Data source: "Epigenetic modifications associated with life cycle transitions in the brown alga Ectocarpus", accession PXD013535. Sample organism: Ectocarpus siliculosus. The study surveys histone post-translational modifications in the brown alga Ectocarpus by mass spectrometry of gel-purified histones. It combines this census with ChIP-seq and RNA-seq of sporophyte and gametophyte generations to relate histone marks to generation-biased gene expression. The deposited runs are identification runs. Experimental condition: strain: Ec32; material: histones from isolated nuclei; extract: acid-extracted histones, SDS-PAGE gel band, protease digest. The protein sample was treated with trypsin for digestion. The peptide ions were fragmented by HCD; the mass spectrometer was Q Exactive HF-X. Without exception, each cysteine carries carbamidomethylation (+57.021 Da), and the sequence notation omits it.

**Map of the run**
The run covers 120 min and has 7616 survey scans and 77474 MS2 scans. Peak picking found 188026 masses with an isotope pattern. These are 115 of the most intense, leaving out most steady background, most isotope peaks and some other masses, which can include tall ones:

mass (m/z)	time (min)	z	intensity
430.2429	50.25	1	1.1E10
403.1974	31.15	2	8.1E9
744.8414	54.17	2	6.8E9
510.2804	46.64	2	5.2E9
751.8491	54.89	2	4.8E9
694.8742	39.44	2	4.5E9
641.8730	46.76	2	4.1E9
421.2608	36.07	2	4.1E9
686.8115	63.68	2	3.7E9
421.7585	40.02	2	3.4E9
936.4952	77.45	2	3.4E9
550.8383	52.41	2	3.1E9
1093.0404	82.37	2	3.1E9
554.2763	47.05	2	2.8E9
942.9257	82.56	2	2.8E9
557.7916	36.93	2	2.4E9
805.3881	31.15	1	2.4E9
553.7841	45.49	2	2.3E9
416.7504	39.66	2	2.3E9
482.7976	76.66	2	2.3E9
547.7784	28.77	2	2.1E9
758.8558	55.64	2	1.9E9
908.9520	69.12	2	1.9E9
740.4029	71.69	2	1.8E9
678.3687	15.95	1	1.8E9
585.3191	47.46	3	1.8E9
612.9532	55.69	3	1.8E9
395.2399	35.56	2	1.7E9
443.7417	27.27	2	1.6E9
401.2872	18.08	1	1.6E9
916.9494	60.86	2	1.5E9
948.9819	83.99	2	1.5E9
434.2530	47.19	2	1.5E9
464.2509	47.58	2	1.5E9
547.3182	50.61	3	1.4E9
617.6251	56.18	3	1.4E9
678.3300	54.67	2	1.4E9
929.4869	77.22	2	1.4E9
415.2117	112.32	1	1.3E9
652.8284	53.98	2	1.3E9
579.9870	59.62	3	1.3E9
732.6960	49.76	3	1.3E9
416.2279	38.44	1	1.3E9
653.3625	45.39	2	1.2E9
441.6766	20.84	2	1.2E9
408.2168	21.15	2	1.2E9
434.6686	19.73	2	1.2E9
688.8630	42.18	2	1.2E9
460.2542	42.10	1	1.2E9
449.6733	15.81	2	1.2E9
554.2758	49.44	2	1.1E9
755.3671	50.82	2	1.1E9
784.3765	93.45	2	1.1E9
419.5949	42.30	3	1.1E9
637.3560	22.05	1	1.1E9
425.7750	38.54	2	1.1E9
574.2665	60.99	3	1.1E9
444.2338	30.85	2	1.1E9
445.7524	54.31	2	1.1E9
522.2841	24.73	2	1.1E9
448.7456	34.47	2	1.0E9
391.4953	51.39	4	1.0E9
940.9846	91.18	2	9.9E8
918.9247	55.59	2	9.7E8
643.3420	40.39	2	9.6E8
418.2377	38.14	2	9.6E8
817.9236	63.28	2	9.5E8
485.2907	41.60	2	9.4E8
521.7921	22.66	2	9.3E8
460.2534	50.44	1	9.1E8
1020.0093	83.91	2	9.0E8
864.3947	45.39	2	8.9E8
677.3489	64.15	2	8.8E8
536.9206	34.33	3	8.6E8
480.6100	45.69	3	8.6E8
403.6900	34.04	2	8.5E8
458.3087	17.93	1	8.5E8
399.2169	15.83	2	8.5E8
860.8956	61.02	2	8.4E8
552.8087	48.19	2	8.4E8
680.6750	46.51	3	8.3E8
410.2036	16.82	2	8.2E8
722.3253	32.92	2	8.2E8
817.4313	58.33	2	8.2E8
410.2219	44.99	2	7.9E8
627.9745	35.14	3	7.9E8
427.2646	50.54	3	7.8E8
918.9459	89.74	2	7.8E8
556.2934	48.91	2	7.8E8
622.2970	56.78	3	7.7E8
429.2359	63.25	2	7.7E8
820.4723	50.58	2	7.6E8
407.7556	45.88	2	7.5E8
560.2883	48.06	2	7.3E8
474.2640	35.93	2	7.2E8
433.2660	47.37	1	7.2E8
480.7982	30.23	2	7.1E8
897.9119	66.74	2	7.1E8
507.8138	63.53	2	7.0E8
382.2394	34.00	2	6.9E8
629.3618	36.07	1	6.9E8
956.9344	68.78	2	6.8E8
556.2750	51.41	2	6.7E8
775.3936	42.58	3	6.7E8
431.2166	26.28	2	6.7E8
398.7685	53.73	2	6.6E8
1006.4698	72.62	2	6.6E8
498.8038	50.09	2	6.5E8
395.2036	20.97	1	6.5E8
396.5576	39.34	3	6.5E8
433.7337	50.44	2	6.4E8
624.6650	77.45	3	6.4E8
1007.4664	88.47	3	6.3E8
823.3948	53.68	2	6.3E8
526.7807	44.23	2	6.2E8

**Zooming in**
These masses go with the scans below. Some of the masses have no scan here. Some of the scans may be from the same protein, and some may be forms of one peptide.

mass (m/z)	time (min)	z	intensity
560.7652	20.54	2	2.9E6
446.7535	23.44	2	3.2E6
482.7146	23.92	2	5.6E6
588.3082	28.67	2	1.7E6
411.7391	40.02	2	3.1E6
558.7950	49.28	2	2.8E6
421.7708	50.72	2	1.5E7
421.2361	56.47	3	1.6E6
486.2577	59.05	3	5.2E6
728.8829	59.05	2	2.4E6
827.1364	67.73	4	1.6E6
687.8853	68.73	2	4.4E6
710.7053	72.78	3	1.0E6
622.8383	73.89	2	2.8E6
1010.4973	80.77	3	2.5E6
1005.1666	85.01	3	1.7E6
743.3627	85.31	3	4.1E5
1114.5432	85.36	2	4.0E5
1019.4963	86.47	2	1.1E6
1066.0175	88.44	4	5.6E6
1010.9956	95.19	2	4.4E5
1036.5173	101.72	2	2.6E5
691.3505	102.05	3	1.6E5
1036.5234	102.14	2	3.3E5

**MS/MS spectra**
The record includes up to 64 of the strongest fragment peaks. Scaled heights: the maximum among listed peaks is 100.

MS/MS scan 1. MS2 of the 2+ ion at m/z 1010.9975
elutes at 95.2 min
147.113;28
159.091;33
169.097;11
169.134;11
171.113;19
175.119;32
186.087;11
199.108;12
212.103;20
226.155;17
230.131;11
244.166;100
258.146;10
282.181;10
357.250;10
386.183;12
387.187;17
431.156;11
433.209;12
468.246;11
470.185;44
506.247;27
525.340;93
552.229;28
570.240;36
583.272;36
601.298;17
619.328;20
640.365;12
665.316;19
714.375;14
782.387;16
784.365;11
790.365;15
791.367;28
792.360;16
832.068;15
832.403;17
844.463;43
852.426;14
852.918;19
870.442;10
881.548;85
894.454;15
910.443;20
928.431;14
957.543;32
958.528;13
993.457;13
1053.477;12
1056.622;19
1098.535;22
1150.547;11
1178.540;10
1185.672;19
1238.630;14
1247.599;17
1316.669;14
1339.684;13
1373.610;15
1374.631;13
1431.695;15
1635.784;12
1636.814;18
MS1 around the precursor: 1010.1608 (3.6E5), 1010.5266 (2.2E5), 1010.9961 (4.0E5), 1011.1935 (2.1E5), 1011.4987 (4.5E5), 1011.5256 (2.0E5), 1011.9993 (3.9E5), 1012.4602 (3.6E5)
Potential peptides:
#1 WAQGFDMEVIGFDPALPK - very strong
Assigned peaks:
m/z 147.11: y(1)
m/z 159.09: Imm-W
m/z 226.16: y(2)-H2O
m/z 230.13: a(2)
m/z 244.17: y(2)
m/z 282.18: internal-PAL
m/z 357.25: y(3)
m/z 386.18: b(3)
m/z 433.21: internal-IGFD
m/z 525.34: y(5)
m/z 640.37: y(6)
m/z 844.46: y(8)
m/z 957.54: y(9)
m/z 1056.62: y(10)
m/z 1185.67: y(11)
m/z 1316.67: y(12)
m/z 1431.70: y(13)
m/z 1635.78: y(15)

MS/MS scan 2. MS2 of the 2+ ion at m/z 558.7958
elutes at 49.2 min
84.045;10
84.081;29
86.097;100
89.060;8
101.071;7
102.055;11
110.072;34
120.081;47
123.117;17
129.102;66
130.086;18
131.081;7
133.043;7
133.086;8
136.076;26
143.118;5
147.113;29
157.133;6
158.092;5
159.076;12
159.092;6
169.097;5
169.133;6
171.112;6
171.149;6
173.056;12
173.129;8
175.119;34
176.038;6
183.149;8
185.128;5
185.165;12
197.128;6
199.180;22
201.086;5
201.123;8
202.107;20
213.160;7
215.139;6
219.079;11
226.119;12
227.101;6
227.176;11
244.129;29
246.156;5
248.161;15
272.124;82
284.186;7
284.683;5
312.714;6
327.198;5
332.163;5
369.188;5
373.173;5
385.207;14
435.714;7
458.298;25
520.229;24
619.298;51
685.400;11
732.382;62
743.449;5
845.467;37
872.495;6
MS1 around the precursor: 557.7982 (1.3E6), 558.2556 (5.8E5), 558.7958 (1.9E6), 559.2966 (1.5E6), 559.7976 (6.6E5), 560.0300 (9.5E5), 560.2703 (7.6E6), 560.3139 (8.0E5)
Potential peptides:
#1 DGVIIVNCAR - very strong
Assigned peaks:
m/z 86.10: Imm-L/I
m/z 133.04: Imm-C(cam)
m/z 158.09: y(1)-NH3
m/z 173.06: b(2)
m/z 175.12: y(1)
m/z 185.17: internal-VI-CO
m/z 199.18: internal-II-CO
m/z 213.16: internal-VI
m/z 227.18: internal-II
m/z 244.13: a(3)
m/z 246.16: y(2)
m/z 272.12: b(3)
m/z 385.21: b(4)
m/z 520.23: y(4)
m/z 619.30: y(5)
m/z 732.38: y(6)
m/z 845.47: y(7)

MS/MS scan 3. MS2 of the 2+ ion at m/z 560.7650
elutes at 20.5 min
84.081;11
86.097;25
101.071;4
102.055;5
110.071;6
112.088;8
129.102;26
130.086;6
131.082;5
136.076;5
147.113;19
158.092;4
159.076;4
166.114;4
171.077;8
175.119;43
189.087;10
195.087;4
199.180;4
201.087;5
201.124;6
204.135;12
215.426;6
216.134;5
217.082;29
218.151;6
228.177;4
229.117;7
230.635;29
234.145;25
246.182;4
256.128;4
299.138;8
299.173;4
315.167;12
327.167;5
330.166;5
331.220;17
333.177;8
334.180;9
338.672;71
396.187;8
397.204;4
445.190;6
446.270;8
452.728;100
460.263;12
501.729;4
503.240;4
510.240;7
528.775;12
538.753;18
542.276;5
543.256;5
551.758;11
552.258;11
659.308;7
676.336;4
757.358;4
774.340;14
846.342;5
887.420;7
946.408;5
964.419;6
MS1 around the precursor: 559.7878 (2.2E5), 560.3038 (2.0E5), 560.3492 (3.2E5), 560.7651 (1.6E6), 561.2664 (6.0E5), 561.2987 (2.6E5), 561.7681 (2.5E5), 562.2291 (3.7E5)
Potential peptides:
#1 TDLDTDERR - very strong
Assigned peaks:
m/z 86.10: Imm-L/I
m/z 102.06: Imm-E
m/z 112.09: Imm-R-NH3
m/z 158.09: y(1)-NH3
m/z 175.12: y(1)
m/z 189.09: a(2)
m/z 201.12: internal-DL-CO
m/z 217.08: b(2)
m/z 229.12: internal-DL
m/z 330.17: b(3)
m/z 331.22: y(2)
m/z 338.67: y(5)^2
m/z 396.19: y(6)^2
m/z 445.19: b(4)
m/z 452.73: y(7)^2
m/z 460.26: y(3)
m/z 501.73: y(8)-NH3^2
m/z 510.24: y(8)^2
m/z 551.76: prec-H2O^2
m/z 552.26: prec-H2O^2 13C
m/z 659.31: y(5)-NH3
m/z 676.34: y(5)
m/z 774.34: y(6)-NH3
m/z 887.42: y(7)-NH3
m/z 946.41: b(8)

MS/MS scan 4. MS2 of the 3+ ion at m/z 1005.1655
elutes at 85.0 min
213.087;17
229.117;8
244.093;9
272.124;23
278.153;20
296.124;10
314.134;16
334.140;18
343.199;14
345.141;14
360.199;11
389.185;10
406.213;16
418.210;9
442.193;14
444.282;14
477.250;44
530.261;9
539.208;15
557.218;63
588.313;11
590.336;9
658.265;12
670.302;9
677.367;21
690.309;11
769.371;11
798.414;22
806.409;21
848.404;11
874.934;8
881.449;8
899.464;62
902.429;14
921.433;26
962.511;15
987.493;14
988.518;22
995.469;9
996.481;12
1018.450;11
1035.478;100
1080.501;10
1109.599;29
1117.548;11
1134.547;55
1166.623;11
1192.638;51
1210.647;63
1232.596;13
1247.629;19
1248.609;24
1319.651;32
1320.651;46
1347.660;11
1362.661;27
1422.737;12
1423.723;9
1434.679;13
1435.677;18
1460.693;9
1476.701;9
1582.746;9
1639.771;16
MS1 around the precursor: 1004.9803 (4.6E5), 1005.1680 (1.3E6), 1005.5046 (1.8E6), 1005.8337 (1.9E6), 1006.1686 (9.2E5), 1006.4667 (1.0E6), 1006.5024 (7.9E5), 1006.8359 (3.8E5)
Potential peptides:
#1 ADFITLHTPLTPDTQDLVNDESIAQMK - very strong
Assigned peaks:
m/z 213.09: internal-PD
m/z 229.12: internal-DL
m/z 244.09: internal-QD
m/z 278.15: y(2)
m/z 296.12: internal-TPD-H2O
m/z 314.13: internal-TPD
m/z 334.14: b(3)
m/z 345.14: internal-DTQ
m/z 389.19: y(3)-NH3
m/z 406.21: y(3)
m/z 442.19: internal-PDTQ
m/z 477.25: y(4)
m/z 530.26: b(5)-H2O
m/z 557.22: internal-PDTQD
m/z 590.34: y(5)
m/z 670.30: internal-PDTQDL
m/z 677.37: y(6)
m/z 798.41: b(7)
m/z 806.41: y(7)
m/z 874.93: b(16)-H2O^2
m/z 881.45: b(8)-H2O
m/z 899.46: b(8)
m/z 902.43: y(16)^2
m/z 921.43: y(8)
m/z 1018.45: y(9)-NH3
m/z 1035.48: y(9)
m/z 1109.60: b(10)
m/z 1134.55: y(10)
m/z 1192.64: b(11)-H2O
m/z 1210.65: b(11)
m/z 1247.63: y(11)
m/z 1362.66: y(12)
m/z 1422.74: b(13)

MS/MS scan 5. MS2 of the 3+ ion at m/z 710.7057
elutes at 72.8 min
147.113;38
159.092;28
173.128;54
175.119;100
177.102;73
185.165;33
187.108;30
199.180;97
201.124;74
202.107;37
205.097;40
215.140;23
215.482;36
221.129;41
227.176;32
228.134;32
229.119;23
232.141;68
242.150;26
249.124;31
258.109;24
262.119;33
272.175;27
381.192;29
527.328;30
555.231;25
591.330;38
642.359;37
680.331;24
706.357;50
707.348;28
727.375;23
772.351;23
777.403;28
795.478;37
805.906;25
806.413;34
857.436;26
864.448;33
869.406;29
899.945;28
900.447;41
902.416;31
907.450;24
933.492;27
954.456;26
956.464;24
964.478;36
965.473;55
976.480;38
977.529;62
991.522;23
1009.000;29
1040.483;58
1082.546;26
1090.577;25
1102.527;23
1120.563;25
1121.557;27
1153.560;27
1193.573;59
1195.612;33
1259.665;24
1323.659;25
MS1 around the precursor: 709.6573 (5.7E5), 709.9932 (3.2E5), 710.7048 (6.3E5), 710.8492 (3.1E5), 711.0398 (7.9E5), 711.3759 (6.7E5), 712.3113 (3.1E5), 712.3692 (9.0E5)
Potential peptides:
#1 LSVEQLHGIIGNYDGM[+15.9949]VIR - very strong
Assigned peaks:
m/z 173.13: a(2)
m/z 175.12: y(1)
m/z 201.12: b(2)
m/z 527.33: y(5)-CH4SO
m/z 591.33: y(5)
m/z 706.36: y(6)
m/z 864.45: b(8)
m/z 869.41: y(7)
m/z 907.45: y(16)-NH3^2
m/z 933.49: y(17)-CH4SO^2
m/z 965.47: y(17)^2
m/z 976.48: y(9)-CH4SO
m/z 977.53: b(9)
m/z 1009.00: y(18)^2
m/z 1040.48: y(9)
m/z 1153.56: y(10)
m/z 1259.67: y(12)-CH4SO
m/z 1323.66: y(12)

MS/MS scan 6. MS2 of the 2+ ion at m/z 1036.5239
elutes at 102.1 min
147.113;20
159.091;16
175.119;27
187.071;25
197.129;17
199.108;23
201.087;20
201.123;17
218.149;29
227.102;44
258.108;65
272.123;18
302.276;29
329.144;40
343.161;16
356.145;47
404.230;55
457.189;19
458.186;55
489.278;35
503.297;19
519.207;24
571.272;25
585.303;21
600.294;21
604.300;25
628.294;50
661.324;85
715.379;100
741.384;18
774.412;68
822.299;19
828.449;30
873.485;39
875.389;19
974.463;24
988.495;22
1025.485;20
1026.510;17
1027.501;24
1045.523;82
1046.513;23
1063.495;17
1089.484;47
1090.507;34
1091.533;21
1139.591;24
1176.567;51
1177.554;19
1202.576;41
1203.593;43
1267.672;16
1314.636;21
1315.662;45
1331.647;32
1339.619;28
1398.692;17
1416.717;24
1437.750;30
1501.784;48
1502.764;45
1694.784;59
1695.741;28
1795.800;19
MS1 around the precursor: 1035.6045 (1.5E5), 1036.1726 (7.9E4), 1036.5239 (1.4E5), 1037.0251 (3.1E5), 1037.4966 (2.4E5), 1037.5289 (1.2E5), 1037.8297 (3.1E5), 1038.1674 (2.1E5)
Potential peptides:
#1 DAAAELGIQLM[+15.9949]DLPDVWAK - very strong
Assigned peaks:
m/z 147.11: y(1)
m/z 159.09: Imm-W
m/z 187.07: b(2)
m/z 201.12: y(2)-NH3
m/z 218.15: y(2)
m/z 258.11: b(3)
m/z 272.12: internal-AAE
m/z 329.14: b(4)
m/z 343.16: internal-AAAE
m/z 404.23: y(3)
m/z 458.19: b(5)
m/z 503.30: y(4)
m/z 571.27: b(6)
m/z 600.29: a(7)
m/z 628.29: b(7)
m/z 715.38: y(6)
m/z 741.38: b(8)
m/z 828.45: y(7)
m/z 1027.50: prec-H2O^2
m/z 1090.51: y(9)
m/z 1203.59: y(10)
m/z 1267.67: y(11)-CH4SO
m/z 1314.64: y(11)-NH3
m/z 1331.65: y(11)
m/z 1501.78: y(13)

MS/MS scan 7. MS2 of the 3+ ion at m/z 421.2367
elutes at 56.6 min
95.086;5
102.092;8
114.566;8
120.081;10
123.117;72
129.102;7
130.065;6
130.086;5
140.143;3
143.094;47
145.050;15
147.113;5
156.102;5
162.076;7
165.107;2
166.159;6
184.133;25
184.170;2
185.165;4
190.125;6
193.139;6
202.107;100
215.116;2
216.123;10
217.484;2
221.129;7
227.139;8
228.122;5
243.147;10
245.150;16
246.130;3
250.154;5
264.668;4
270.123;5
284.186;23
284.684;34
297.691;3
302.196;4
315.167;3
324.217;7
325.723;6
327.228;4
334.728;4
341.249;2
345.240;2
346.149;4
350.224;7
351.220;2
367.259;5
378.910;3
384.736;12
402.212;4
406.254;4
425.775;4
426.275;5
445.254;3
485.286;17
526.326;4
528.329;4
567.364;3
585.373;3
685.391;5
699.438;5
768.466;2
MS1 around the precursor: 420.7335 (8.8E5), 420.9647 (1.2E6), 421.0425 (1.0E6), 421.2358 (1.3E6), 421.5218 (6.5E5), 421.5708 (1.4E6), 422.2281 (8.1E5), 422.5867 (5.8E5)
Potential peptides:
#1 QWTFPDKLVK - weak
Assigned peaks:
m/z 120.08: Imm-F
m/z 129.10: y(1)-H2O
m/z 130.09: y(1)-NH3
m/z 147.11: y(1)
m/z 350.22: y(6)^2
m/z 699.44: y(6)

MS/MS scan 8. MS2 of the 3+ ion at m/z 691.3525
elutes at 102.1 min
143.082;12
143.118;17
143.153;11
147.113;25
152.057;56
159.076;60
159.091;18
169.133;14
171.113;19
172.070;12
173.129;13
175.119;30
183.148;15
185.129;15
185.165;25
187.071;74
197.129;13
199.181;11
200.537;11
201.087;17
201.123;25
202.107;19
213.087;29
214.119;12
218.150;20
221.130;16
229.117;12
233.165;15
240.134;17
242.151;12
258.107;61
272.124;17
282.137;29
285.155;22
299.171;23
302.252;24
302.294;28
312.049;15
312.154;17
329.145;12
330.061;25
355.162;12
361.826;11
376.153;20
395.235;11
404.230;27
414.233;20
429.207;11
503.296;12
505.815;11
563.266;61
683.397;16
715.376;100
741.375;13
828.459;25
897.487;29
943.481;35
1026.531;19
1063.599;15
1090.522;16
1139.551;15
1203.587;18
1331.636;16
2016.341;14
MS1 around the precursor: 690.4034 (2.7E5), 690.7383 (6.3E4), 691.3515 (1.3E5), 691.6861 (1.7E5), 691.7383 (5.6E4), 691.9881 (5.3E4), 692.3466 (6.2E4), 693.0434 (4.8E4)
The same neutral mass as scan 6, at another charge and at about the same time. The peaks in common include scan 6's b(8), y(1), y(2), y(3), y(4), y(6), y(7) and y(9).
Potential peptides:
#1 DAAAELGIQLM[+15.9949]DLPDVWAK - very strong
Assigned peaks:
m/z 147.11: y(1)
m/z 159.08: a(2)
m/z 159.09: Imm-W
m/z 187.07: b(2)
m/z 201.12: y(2)-NH3
m/z 214.12: internal-AAA
m/z 218.15: y(2)
m/z 258.11: b(3)
m/z 272.12: internal-AAE
m/z 299.17: internal-GIQ
m/z 312.15: internal-PDV
m/z 329.15: b(4)
m/z 376.15: internal-LM[+15.9949]D
m/z 404.23: y(3)
m/z 503.30: y(4)
m/z 715.38: y(6)
m/z 741.38: b(8)
m/z 828.46: y(7)
m/z 943.48: y(8)
m/z 1090.52: y(9)

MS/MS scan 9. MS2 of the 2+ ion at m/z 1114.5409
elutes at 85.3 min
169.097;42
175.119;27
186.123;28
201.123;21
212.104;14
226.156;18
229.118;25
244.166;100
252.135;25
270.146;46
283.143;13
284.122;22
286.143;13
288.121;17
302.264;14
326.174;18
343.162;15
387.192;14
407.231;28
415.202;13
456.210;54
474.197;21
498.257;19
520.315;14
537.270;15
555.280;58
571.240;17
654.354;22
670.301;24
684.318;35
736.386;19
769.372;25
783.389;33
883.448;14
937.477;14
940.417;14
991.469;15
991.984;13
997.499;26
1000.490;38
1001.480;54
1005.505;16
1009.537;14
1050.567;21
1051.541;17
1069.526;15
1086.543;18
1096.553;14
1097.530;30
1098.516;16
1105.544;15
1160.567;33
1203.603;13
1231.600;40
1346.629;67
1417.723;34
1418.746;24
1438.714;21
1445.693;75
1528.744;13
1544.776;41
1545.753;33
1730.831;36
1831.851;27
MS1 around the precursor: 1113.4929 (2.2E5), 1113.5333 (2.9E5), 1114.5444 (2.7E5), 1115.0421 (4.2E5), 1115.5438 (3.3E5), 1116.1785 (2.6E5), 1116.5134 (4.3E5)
Potential peptides:
#1 IDPATGEVVDAYNFSELYPK - very strong
Assigned peaks:
m/z 169.10: internal-PA
m/z 201.12: a(2)
m/z 226.16: y(2)-H2O
m/z 229.12: b(2)
m/z 244.17: y(2)
m/z 252.14: internal-PAT-H2O
m/z 270.15: internal-PAT
m/z 284.12: internal-DPA
m/z 288.12: internal-TGE
m/z 326.17: b(3)
m/z 407.23: y(3)
m/z 456.21: internal-PATGE
m/z 498.26: b(5)
m/z 520.32: y(4)
m/z 537.27: b(6)-H2O
m/z 555.28: b(6)
m/z 684.32: b(7)
m/z 736.39: y(6)
m/z 783.39: b(8)
m/z 883.45: y(7)
m/z 991.47: y(18)-H2O^2
m/z 991.98: y(18)-NH3^2
m/z 997.50: b(10)
m/z 1000.49: y(18)^2
m/z 1105.54: prec-H2O^2
m/z 1160.57: y(9)
m/z 1231.60: b(12)
m/z 1346.63: y(11)
m/z 1445.69: y(12)
m/z 1544.78: y(13)
m/z 1730.83: y(15)
m/z 1831.85: y(16)

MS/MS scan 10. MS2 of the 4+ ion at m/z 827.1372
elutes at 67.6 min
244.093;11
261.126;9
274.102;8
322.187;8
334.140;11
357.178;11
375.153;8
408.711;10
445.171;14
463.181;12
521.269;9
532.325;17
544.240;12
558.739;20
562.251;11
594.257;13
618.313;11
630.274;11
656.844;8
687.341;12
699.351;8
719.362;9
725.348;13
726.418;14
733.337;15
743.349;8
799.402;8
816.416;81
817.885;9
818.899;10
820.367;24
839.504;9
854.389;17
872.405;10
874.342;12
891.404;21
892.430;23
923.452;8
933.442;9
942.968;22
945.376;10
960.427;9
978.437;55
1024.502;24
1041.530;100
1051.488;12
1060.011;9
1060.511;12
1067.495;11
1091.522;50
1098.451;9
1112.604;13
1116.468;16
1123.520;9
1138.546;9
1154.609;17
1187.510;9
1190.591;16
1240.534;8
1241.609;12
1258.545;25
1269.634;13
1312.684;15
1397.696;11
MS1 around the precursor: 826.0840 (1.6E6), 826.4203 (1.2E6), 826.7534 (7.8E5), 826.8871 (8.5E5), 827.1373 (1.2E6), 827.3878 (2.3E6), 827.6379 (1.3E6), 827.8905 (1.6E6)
Potential peptides:
#1 ELAKGDEEEDAAYTSADIQDLPQPPYHFR - very strong
Assigned peaks:
m/z 244.09: internal-QD
m/z 261.13: internal-PY
m/z 274.10: internal-SAD
m/z 322.19: y(2)
m/z 357.18: internal-DIQ
m/z 375.15: internal-TSAD
m/z 408.71: y(6)^2
m/z 521.27: y(8)^2
m/z 558.74: b(10)^2
m/z 594.26: b(11)^2
m/z 699.35: y(11)^2
m/z 719.36: y(5)
m/z 725.35: b(7)-H2O
m/z 743.35: b(7)
m/z 816.42: y(6)
m/z 854.39: b(8)-H2O
m/z 872.41: b(8)
m/z 942.97: y(16)^2
m/z 1024.50: y(17)^2
m/z 1041.53: y(8)
m/z 1060.01: y(18)^2
m/z 1060.51: y(18)^2 13C
m/z 1098.45: b(10)-H2O
m/z 1116.47: b(10)
m/z 1154.61: y(9)
m/z 1187.51: b(11)
m/z 1240.53: b(12)-H2O
m/z 1258.55: b(12)
m/z 1269.63: y(10)
m/z 1397.70: y(11)

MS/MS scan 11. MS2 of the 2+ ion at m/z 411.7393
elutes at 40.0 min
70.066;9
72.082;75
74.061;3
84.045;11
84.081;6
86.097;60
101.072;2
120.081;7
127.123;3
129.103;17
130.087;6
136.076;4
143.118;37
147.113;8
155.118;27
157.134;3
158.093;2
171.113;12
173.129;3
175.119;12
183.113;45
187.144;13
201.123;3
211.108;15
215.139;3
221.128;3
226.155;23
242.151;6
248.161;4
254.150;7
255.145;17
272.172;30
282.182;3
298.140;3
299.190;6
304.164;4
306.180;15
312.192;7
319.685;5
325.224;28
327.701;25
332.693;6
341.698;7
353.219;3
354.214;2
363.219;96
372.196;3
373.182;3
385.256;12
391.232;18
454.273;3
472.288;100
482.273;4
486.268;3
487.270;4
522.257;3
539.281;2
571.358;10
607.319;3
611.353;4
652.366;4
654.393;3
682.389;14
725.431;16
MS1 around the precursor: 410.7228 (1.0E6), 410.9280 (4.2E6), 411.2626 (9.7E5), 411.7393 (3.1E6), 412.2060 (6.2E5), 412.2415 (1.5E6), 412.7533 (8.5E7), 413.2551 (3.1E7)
Potential peptides:
#1 GLLQYTK - weak
Assigned peaks:
m/z 74.06: Imm-T
m/z 84.05: Imm-Q-NH3
m/z 84.08: Imm-K-NH3
m/z 86.10: Imm-L/I
m/z 101.07: Imm-Q
m/z 129.10: y(1)-H2O
m/z 130.09: y(1)-NH3
m/z 136.08: Imm-Y
m/z 143.12: a(2)
m/z 147.11: y(1)
m/z 171.11: b(2)
m/z 248.16: y(2)
m/z 522.26: y(4)-NH3
m/z 539.28: y(4)
m/z 652.37: y(5)

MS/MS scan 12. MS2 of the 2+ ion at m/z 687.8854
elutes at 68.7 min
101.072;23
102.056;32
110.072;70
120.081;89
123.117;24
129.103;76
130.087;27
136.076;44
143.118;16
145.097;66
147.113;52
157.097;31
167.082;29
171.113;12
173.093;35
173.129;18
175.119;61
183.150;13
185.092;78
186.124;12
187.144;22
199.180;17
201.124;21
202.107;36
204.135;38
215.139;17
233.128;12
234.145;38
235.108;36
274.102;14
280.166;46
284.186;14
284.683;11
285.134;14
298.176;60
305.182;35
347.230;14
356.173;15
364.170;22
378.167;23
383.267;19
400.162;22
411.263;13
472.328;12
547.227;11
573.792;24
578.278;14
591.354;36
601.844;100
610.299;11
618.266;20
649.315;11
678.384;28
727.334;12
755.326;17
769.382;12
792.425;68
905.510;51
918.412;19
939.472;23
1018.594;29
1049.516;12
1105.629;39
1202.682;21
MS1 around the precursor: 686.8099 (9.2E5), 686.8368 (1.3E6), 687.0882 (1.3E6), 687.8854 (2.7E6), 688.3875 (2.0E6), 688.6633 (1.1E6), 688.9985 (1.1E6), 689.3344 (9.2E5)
Potential peptides:
#1 TAPSLINSPFLSK - very strong
Assigned peaks:
m/z 120.08: Imm-F
m/z 129.10: y(1)-H2O
m/z 130.09: y(1)-NH3
m/z 145.10: a(2)
m/z 147.11: y(1)
m/z 173.09: b(2)
m/z 234.15: y(2)
m/z 280.17: internal-PSL-H2O
m/z 298.18: internal-PSL
m/z 347.23: y(3)
m/z 411.26: internal-PSLI
m/z 591.35: y(5)
m/z 601.84: y(11)^2
m/z 678.38: y(6)
m/z 792.43: y(7)
m/z 905.51: y(8)
m/z 1018.59: y(9)
m/z 1105.63: y(10)
m/z 1202.68: y(11)

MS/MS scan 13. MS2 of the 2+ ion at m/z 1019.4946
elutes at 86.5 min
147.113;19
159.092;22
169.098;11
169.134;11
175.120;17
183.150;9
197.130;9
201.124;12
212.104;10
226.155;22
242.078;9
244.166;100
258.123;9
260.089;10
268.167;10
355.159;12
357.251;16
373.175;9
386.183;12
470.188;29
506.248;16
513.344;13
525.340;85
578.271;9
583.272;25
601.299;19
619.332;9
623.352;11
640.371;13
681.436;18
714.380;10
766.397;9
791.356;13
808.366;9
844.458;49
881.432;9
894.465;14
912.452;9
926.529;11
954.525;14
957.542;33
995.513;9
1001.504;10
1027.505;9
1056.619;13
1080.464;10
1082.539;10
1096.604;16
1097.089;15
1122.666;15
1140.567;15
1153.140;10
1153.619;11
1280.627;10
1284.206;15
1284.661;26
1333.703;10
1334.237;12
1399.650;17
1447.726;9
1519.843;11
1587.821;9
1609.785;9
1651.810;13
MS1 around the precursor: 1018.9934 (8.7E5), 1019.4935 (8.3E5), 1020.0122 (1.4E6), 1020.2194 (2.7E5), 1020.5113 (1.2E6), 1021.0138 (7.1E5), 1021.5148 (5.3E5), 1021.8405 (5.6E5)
Potential peptides:
#1 WAQGFDM[+15.9949]EVIGFDPALPK picked at isotope +1 - very strong
Assigned peaks:
m/z 147.11: y(1)
m/z 159.09: Imm-W
m/z 169.10: internal-PA
m/z 226.16: y(2)-H2O
m/z 244.17: y(2)
m/z 258.12: b(2)
m/z 357.25: y(3)
m/z 386.18: b(3)
m/z 525.34: y(5)
m/z 640.37: y(6)
m/z 844.46: y(8)
m/z 881.43: y(16)-H2O^2
m/z 957.54: y(9)
m/z 1056.62: y(10)
m/z 1447.73: y(13)
m/z 1651.81: y(15)

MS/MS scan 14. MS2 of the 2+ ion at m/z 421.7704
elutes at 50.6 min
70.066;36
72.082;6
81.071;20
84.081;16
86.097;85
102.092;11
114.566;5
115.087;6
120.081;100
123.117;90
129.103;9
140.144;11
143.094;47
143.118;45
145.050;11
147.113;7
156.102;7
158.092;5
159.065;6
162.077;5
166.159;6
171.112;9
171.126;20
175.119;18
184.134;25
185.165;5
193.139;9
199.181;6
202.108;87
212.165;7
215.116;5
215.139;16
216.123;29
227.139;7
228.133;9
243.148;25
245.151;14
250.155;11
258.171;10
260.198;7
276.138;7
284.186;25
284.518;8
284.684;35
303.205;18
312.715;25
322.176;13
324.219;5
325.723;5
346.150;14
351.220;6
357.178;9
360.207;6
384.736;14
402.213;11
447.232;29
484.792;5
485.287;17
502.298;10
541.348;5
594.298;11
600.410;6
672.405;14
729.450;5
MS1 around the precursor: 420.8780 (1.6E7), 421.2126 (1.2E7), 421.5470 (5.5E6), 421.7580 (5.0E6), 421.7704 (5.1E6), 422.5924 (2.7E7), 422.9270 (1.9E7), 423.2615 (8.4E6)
Potential peptides:
#1 IENILLK - strong
Assigned peaks:
m/z 84.08: Imm-K-NH3
m/z 86.10: Imm-L/I
m/z 129.10: y(1)-H2O
m/z 147.11: y(1)
m/z 215.14: a(2)
m/z 260.20: y(2)
m/z 357.18: b(3)
m/z 600.41: y(5)
m/z 729.45: y(6)

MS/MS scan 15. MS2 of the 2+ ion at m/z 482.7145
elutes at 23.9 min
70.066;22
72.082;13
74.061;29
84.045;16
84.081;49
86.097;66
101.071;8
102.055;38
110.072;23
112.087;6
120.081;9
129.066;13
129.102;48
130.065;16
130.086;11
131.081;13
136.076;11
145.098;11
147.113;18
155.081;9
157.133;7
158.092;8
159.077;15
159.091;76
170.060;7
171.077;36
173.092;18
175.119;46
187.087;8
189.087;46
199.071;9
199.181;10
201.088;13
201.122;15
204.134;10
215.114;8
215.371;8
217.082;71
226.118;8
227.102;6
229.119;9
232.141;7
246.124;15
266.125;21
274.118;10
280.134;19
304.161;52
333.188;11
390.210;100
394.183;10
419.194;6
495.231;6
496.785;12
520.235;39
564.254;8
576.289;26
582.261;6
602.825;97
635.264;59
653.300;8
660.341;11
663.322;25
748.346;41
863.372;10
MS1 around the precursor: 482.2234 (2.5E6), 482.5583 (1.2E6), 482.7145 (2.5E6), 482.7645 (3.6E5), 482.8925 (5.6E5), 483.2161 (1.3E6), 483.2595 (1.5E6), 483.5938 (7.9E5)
Relative to scan 3, the neutral mass is about 156.10 Da lighter. Recurring here: that scan's b(2) and y(1). Shifted by that mass: that scan's y(3) to 304.16 (y(2) here), y(5) to 520.24 (y(4) here).
Potential peptides:
#1 TDLDTDER - very strong
Assigned peaks:
m/z 74.06: a(1)
m/z 84.05: Imm-E-H2O
m/z 86.10: Imm-L/I
m/z 102.06: Imm-E
m/z 112.09: Imm-R-NH3
m/z 158.09: y(1)-NH3
m/z 175.12: y(1)
m/z 189.09: a(2)
m/z 199.07: b(2)-H2O
m/z 217.08: b(2)
m/z 304.16: y(2)
m/z 520.24: y(4)
m/z 635.26: y(5)
m/z 748.35: y(6)
m/z 863.37: y(7)

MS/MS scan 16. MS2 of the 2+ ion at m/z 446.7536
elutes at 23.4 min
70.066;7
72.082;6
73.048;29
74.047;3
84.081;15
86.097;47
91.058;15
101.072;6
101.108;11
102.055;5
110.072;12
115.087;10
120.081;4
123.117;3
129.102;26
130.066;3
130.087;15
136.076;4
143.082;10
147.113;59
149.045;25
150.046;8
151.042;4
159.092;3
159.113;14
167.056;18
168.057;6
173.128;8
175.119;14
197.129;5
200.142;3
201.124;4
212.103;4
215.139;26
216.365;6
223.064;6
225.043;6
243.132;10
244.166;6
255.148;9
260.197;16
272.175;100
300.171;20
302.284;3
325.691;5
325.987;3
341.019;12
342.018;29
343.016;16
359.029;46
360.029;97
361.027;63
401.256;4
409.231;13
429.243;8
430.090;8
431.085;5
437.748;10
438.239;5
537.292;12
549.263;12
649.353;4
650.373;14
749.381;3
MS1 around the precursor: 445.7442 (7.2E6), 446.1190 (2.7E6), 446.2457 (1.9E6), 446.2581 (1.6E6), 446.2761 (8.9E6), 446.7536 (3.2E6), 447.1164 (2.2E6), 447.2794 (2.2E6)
Potential peptides:
#1 ELLQHPR - very strong
Assigned peaks:
m/z 70.07: Imm-P
m/z 86.10: Imm-L/I
m/z 101.07: Imm-Q
m/z 102.06: a(1)
m/z 110.07: Imm-H
m/z 175.12: y(1)
m/z 215.14: a(2)
m/z 243.13: b(2)
m/z 255.15: y(2)-NH3
m/z 272.18: y(2)
m/z 325.69: y(5)^2
m/z 409.23: y(3)
m/z 437.75: prec-H2O^2
m/z 438.24: prec-NH3^2
m/z 537.29: y(4)
m/z 650.37: y(5)

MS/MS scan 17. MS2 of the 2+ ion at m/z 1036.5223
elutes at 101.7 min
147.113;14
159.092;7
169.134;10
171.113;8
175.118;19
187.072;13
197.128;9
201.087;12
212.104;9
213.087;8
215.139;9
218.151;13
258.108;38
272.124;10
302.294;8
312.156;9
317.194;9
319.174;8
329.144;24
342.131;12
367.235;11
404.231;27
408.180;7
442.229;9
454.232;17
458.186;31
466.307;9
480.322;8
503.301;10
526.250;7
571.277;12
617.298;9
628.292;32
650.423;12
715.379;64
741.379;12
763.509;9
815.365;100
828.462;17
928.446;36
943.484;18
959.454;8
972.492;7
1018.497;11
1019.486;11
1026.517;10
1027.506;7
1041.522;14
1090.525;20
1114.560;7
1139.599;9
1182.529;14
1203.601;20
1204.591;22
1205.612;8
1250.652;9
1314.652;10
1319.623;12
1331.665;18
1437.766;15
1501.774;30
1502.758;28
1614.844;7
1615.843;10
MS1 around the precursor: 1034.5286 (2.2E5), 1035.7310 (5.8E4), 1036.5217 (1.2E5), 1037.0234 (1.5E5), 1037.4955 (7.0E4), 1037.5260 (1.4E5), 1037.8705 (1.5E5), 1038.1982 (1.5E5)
The same precursor as scan 6 and at about the same time. Recurring here: that scan's y(3), y(4), y(6), y(7), y(9), y(10), y(11) and y(13).
Potential peptides:
#1 DAAAELGIQLM[+15.9949]DLPDVWAK - very strong
Assigned peaks:
m/z 147.11: y(1)
m/z 159.09: Imm-W
m/z 171.11: internal-LG
m/z 187.07: b(2)
m/z 201.09: internal-AE
m/z 213.09: internal-PD
m/z 218.15: y(2)
m/z 258.11: b(3)
m/z 272.12: internal-AAE
m/z 312.16: internal-PDV
m/z 329.14: b(4)
m/z 404.23: y(3)
m/z 458.19: b(5)
m/z 503.30: y(4)
m/z 571.28: b(6)
m/z 628.29: b(7)
m/z 715.38: y(6)
m/z 741.38: b(8)
m/z 828.46: y(7)
m/z 943.48: y(8)
m/z 1027.51: prec-H2O^2
m/z 1090.53: y(9)
m/z 1203.60: y(10)
m/z 1314.65: y(11)-NH3
m/z 1331.67: y(11)
m/z 1437.77: y(13)-CH4SO
m/z 1501.77: y(13)
m/z 1614.84: y(14)
m/z 1615.84: y(14) 13C

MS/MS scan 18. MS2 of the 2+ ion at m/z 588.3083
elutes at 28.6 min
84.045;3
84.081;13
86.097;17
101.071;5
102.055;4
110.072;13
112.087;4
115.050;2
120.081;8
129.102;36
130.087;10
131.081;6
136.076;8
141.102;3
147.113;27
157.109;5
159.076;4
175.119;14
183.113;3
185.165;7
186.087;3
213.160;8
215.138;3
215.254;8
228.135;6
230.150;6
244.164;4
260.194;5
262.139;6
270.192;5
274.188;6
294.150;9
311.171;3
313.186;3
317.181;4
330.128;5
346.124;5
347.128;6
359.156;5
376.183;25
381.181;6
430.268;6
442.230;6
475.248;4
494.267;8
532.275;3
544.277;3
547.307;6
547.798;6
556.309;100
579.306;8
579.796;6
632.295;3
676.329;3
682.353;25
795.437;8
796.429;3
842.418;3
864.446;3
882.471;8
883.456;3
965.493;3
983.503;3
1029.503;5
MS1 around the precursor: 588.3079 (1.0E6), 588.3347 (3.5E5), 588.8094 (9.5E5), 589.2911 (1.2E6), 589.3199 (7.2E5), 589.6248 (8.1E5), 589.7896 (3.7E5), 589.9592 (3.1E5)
Potential peptides:
#1 RIPEADISM[+15.9949]K - very strong
Assigned peaks:
m/z 84.05: Imm-E-H2O
m/z 84.08: Imm-K-NH3
m/z 86.10: Imm-L/I
m/z 102.06: Imm-E
m/z 112.09: Imm-R-NH3
m/z 129.10: y(1)-H2O
m/z 130.09: y(1)-NH3
m/z 147.11: y(1)
m/z 230.15: y(2)-CH4SO
m/z 270.19: b(2)
m/z 294.15: y(2)
m/z 317.18: y(3)-CH4SO
m/z 381.18: y(3)
m/z 430.27: y(4)-CH4SO
m/z 494.27: y(4)
m/z 556.31: prec-CH4SO^2
m/z 579.31: prec-H2O^2
m/z 579.80: prec-NH3^2
m/z 682.35: b(6)
m/z 795.44: b(7)
m/z 882.47: b(8)
m/z 1029.50: b(9)

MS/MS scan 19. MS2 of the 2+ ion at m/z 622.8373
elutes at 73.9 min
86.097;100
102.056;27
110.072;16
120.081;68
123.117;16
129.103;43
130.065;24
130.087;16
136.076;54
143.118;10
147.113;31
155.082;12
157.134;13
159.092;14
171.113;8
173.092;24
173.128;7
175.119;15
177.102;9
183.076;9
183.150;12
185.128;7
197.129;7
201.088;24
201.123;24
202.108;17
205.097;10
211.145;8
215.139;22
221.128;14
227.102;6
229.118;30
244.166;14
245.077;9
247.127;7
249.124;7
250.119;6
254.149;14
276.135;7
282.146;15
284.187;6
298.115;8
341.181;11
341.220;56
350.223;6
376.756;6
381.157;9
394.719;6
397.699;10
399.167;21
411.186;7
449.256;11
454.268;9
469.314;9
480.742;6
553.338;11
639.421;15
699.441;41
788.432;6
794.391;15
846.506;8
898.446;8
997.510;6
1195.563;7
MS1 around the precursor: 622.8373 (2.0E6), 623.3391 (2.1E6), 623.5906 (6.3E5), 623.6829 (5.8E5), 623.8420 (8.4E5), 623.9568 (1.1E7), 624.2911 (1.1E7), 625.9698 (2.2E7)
Potential peptides:
#1 [-17.0265]-QWTFPDKLVK - strong
Assigned peaks:
m/z 86.10: Imm-L/I
m/z 120.08: Imm-F
m/z 129.10: y(1)-H2O
m/z 130.09: y(1)-NH3
m/z 147.11: y(1)
m/z 159.09: Imm-W
m/z 298.12: b(2)
m/z 341.18: internal-PDK
m/z 341.22: y(6)-H2O^2
m/z 350.22: y(6)^2
m/z 381.16: b(3)-H2O
m/z 399.17: b(3)
m/z 454.27: internal-PDKL
m/z 553.34: internal-PDKLV
m/z 699.44: y(6)
m/z 846.51: y(7)

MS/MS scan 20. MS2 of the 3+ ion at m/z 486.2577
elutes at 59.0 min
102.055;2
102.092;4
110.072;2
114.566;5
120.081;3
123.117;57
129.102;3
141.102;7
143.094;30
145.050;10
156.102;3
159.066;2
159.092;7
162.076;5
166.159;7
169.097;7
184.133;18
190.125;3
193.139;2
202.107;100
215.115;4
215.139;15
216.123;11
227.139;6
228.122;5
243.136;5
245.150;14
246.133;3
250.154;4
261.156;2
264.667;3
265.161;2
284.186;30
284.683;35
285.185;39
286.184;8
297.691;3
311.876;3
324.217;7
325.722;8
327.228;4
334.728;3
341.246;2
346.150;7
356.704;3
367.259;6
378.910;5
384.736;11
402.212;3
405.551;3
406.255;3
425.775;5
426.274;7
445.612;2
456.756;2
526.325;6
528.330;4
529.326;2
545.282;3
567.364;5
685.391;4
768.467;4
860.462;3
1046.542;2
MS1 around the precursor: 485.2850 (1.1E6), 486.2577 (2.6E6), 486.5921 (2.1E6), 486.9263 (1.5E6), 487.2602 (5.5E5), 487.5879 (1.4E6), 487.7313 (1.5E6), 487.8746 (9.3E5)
Potential peptides:
#1 LEPAWTTLHFNK - strong
Assigned peaks:
m/z 102.06: Imm-E
m/z 110.07: Imm-H
m/z 120.08: Imm-F
m/z 129.10: y(1)-H2O
m/z 159.09: Imm-W
m/z 215.14: a(2)
m/z 243.14: b(2)
m/z 261.16: y(2)
m/z 405.55: y(10)^3
m/z 545.28: y(4)
m/z 860.46: y(7)
m/z 1046.54: y(8)

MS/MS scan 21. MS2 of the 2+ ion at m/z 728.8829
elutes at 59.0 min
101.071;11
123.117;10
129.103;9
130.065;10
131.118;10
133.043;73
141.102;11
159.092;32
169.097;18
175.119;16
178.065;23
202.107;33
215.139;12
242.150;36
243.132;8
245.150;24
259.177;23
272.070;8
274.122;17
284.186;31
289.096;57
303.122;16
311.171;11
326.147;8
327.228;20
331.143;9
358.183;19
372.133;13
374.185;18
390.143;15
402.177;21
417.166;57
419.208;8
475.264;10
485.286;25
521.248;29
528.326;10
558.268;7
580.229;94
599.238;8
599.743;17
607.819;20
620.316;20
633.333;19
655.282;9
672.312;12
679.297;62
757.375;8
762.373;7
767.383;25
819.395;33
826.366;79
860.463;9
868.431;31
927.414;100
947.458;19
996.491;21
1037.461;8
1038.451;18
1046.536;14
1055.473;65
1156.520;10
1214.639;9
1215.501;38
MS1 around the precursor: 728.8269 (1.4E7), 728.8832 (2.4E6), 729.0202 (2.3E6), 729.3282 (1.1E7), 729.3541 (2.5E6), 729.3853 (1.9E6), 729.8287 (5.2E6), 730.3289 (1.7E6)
Same neutral mass as scan 20, in a different charge state and at about the same time. The peaks in common include scan 20's b(2), y(7) and y(8).
Potential peptides:
#1 LEPAWTTLHFNK - strong
Assigned peaks:
m/z 129.10: y(1)-H2O
m/z 159.09: Imm-W
m/z 215.14: a(2)
m/z 243.13: b(2)
m/z 607.82: y(10)^2
m/z 860.46: y(7)
m/z 1046.54: y(8)
m/z 1214.64: y(10)

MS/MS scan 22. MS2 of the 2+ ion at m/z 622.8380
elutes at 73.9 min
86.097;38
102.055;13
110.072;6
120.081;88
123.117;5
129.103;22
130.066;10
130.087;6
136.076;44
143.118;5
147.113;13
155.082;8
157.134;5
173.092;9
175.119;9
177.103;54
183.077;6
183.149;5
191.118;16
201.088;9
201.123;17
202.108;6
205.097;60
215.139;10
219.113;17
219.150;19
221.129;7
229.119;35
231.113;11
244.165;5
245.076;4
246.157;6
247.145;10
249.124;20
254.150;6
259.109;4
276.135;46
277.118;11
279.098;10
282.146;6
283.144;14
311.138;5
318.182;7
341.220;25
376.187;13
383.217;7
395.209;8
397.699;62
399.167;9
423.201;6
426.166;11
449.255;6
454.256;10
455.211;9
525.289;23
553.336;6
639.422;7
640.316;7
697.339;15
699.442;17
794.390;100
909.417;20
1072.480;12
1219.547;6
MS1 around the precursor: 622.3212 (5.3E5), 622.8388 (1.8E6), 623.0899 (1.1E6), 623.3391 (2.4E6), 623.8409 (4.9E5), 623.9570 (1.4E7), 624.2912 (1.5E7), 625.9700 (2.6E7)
Same precursor as scan 19 and at about the same time. Recurring here: that scan's b(3), y(1) and y(6).
Potential peptides:
#1 [-17.0265]-QWTFPDKLVK - strong
Assigned peaks:
m/z 86.10: Imm-L/I
m/z 120.08: Imm-F
m/z 129.10: y(1)-H2O
m/z 130.09: y(1)-NH3
m/z 147.11: y(1)
m/z 341.22: y(6)-H2O^2
m/z 399.17: b(3)
m/z 699.44: y(6)

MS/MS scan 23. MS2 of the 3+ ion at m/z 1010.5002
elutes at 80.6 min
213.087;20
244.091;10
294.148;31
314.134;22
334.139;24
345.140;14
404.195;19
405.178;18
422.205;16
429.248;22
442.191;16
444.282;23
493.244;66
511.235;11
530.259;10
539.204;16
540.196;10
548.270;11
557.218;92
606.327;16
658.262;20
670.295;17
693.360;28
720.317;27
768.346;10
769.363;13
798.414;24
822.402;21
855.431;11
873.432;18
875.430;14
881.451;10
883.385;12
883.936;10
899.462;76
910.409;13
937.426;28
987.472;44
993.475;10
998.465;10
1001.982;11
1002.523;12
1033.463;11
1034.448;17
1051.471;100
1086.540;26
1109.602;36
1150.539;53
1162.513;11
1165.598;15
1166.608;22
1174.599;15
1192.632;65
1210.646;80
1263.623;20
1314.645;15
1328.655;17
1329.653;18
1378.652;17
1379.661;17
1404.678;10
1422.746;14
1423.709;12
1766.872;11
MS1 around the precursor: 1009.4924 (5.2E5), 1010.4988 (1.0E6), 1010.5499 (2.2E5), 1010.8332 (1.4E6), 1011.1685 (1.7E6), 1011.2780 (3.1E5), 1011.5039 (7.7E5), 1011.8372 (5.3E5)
Relative to scan 4, the neutral mass is about 16.00 Da heavier. Shared peaks include that scan's b(3), b(7), b(8), b(10) and b(11). Shifted by that mass: that scan's y(4) to 493.24, y(5) to 606.33, y(6) to 693.36, y(7) to 822.40, y(8) to 937.43.
Potential peptides:
#1 ADFITLHTPLTPDTQDLVNDESIAQM[+15.9949]K - very strong
Assigned peaks:
m/z 213.09: internal-PD
m/z 244.09: internal-QD
m/z 294.15: y(2)
m/z 314.13: internal-TPD
m/z 334.14: b(3)
m/z 345.14: internal-DTQ
m/z 404.20: y(3)-H2O
m/z 405.18: y(3)-NH3
m/z 422.21: y(3)
m/z 429.25: y(4)-CH4SO
m/z 442.19: internal-PDTQ
m/z 493.24: y(4)
m/z 530.26: b(5)-H2O
m/z 548.27: b(5)
m/z 557.22: internal-PDTQD
m/z 606.33: y(5)
m/z 693.36: y(6)
m/z 798.41: b(7)
m/z 822.40: y(7)
m/z 873.43: y(8)-CH4SO
m/z 881.45: b(8)-H2O
m/z 883.94: b(16)^2
m/z 899.46: b(8)
m/z 937.43: y(8)
m/z 987.47: y(9)-CH4SO
m/z 1033.46: y(9)-H2O
m/z 1034.45: y(9)-NH3
m/z 1051.47: y(9)
m/z 1086.54: y(10)-CH4SO
m/z 1109.60: b(10)
m/z 1150.54: y(10)
m/z 1192.63: b(11)-H2O
m/z 1210.65: b(11)
m/z 1263.62: y(11)
m/z 1314.65: y(12)-CH4SO
m/z 1378.65: y(12)
m/z 1379.66: y(12) 13C
m/z 1766.87: b(16)

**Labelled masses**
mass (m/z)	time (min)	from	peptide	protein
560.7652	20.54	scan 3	TDLDTDERR	DHAR
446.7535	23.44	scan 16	ELLQHPR	PGDH
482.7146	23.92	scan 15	TDLDTDER	DHAR
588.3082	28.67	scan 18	RIPEADISM[+15.9949]K	PGDH
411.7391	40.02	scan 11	GLLQYTK (uncertain)	PGDH, if the peptide is right
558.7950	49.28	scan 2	DGVIIVNCAR	PGDH
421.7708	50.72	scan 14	IENILLK	DHAR
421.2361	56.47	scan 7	QWTFPDKLVK (uncertain)	DHAR, if the peptide is right
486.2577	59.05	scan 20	LEPAWTTLHFNK	DHAR
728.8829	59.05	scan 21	LEPAWTTLHFNK	DHAR
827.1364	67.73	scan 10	ELAKGDEEEDAAYTSADIQDLPQPPYHFR	DHAR
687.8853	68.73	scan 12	TAPSLINSPFLSK	PGDH
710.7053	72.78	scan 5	LSVEQLHGIIGNYDGM[+15.9949]VIR	PGDH
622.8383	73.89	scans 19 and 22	[-17.0265]-QWTFPDKLVK	DHAR
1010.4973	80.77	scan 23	ADFITLHTPLTPDTQDLVNDESIAQM[+15.9949]K	PGDH
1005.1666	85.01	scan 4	ADFITLHTPLTPDTQDLVNDESIAQMK	PGDH
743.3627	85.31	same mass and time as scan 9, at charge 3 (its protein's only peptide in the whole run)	IDPATGEVVDAYNFSELYPK	Glutamine cyclotransferase (D8LLP6) (rests on one peptide)
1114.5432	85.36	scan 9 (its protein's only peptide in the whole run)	IDPATGEVVDAYNFSELYPK	Glutamine cyclotransferase (D8LLP6) (rests on one peptide)
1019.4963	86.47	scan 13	WAQGFDM[+15.9949]EVIGFDPALPK picked at isotope +1	PGDH
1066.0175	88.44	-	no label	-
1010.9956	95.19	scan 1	WAQGFDMEVIGFDPALPK	PGDH
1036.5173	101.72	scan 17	DAAAELGIQLM[+15.9949]DLPDVWAK	PGDH
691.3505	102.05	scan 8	DAAAELGIQLM[+15.9949]DLPDVWAK	PGDH
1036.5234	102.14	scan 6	DAAAELGIQLM[+15.9949]DLPDVWAK	PGDH

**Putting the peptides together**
- Scans 1, 2, 4, 5, 6, 8, 12, 13, 16, 17, 18 and 23: 8 peptides of D-3-phosphoglycerate dehydrogenase (PGDH, D7FJJ0). These scans cover residues 112-130, 196-205, 239-312, 349-355 and 470-482 of its 623 residues. Scan 11 may belong here too.
- Scans 3, 10, 14, 15, 19, 20, 21 and 22: 6 peptides of Dehydroascorbate reductase (DHAR, D7FWB3). These scans cover residues 14-42, 125-136, 140-148, 156-162 and 199-208 of its 238 residues. Scan 7 may belong here too.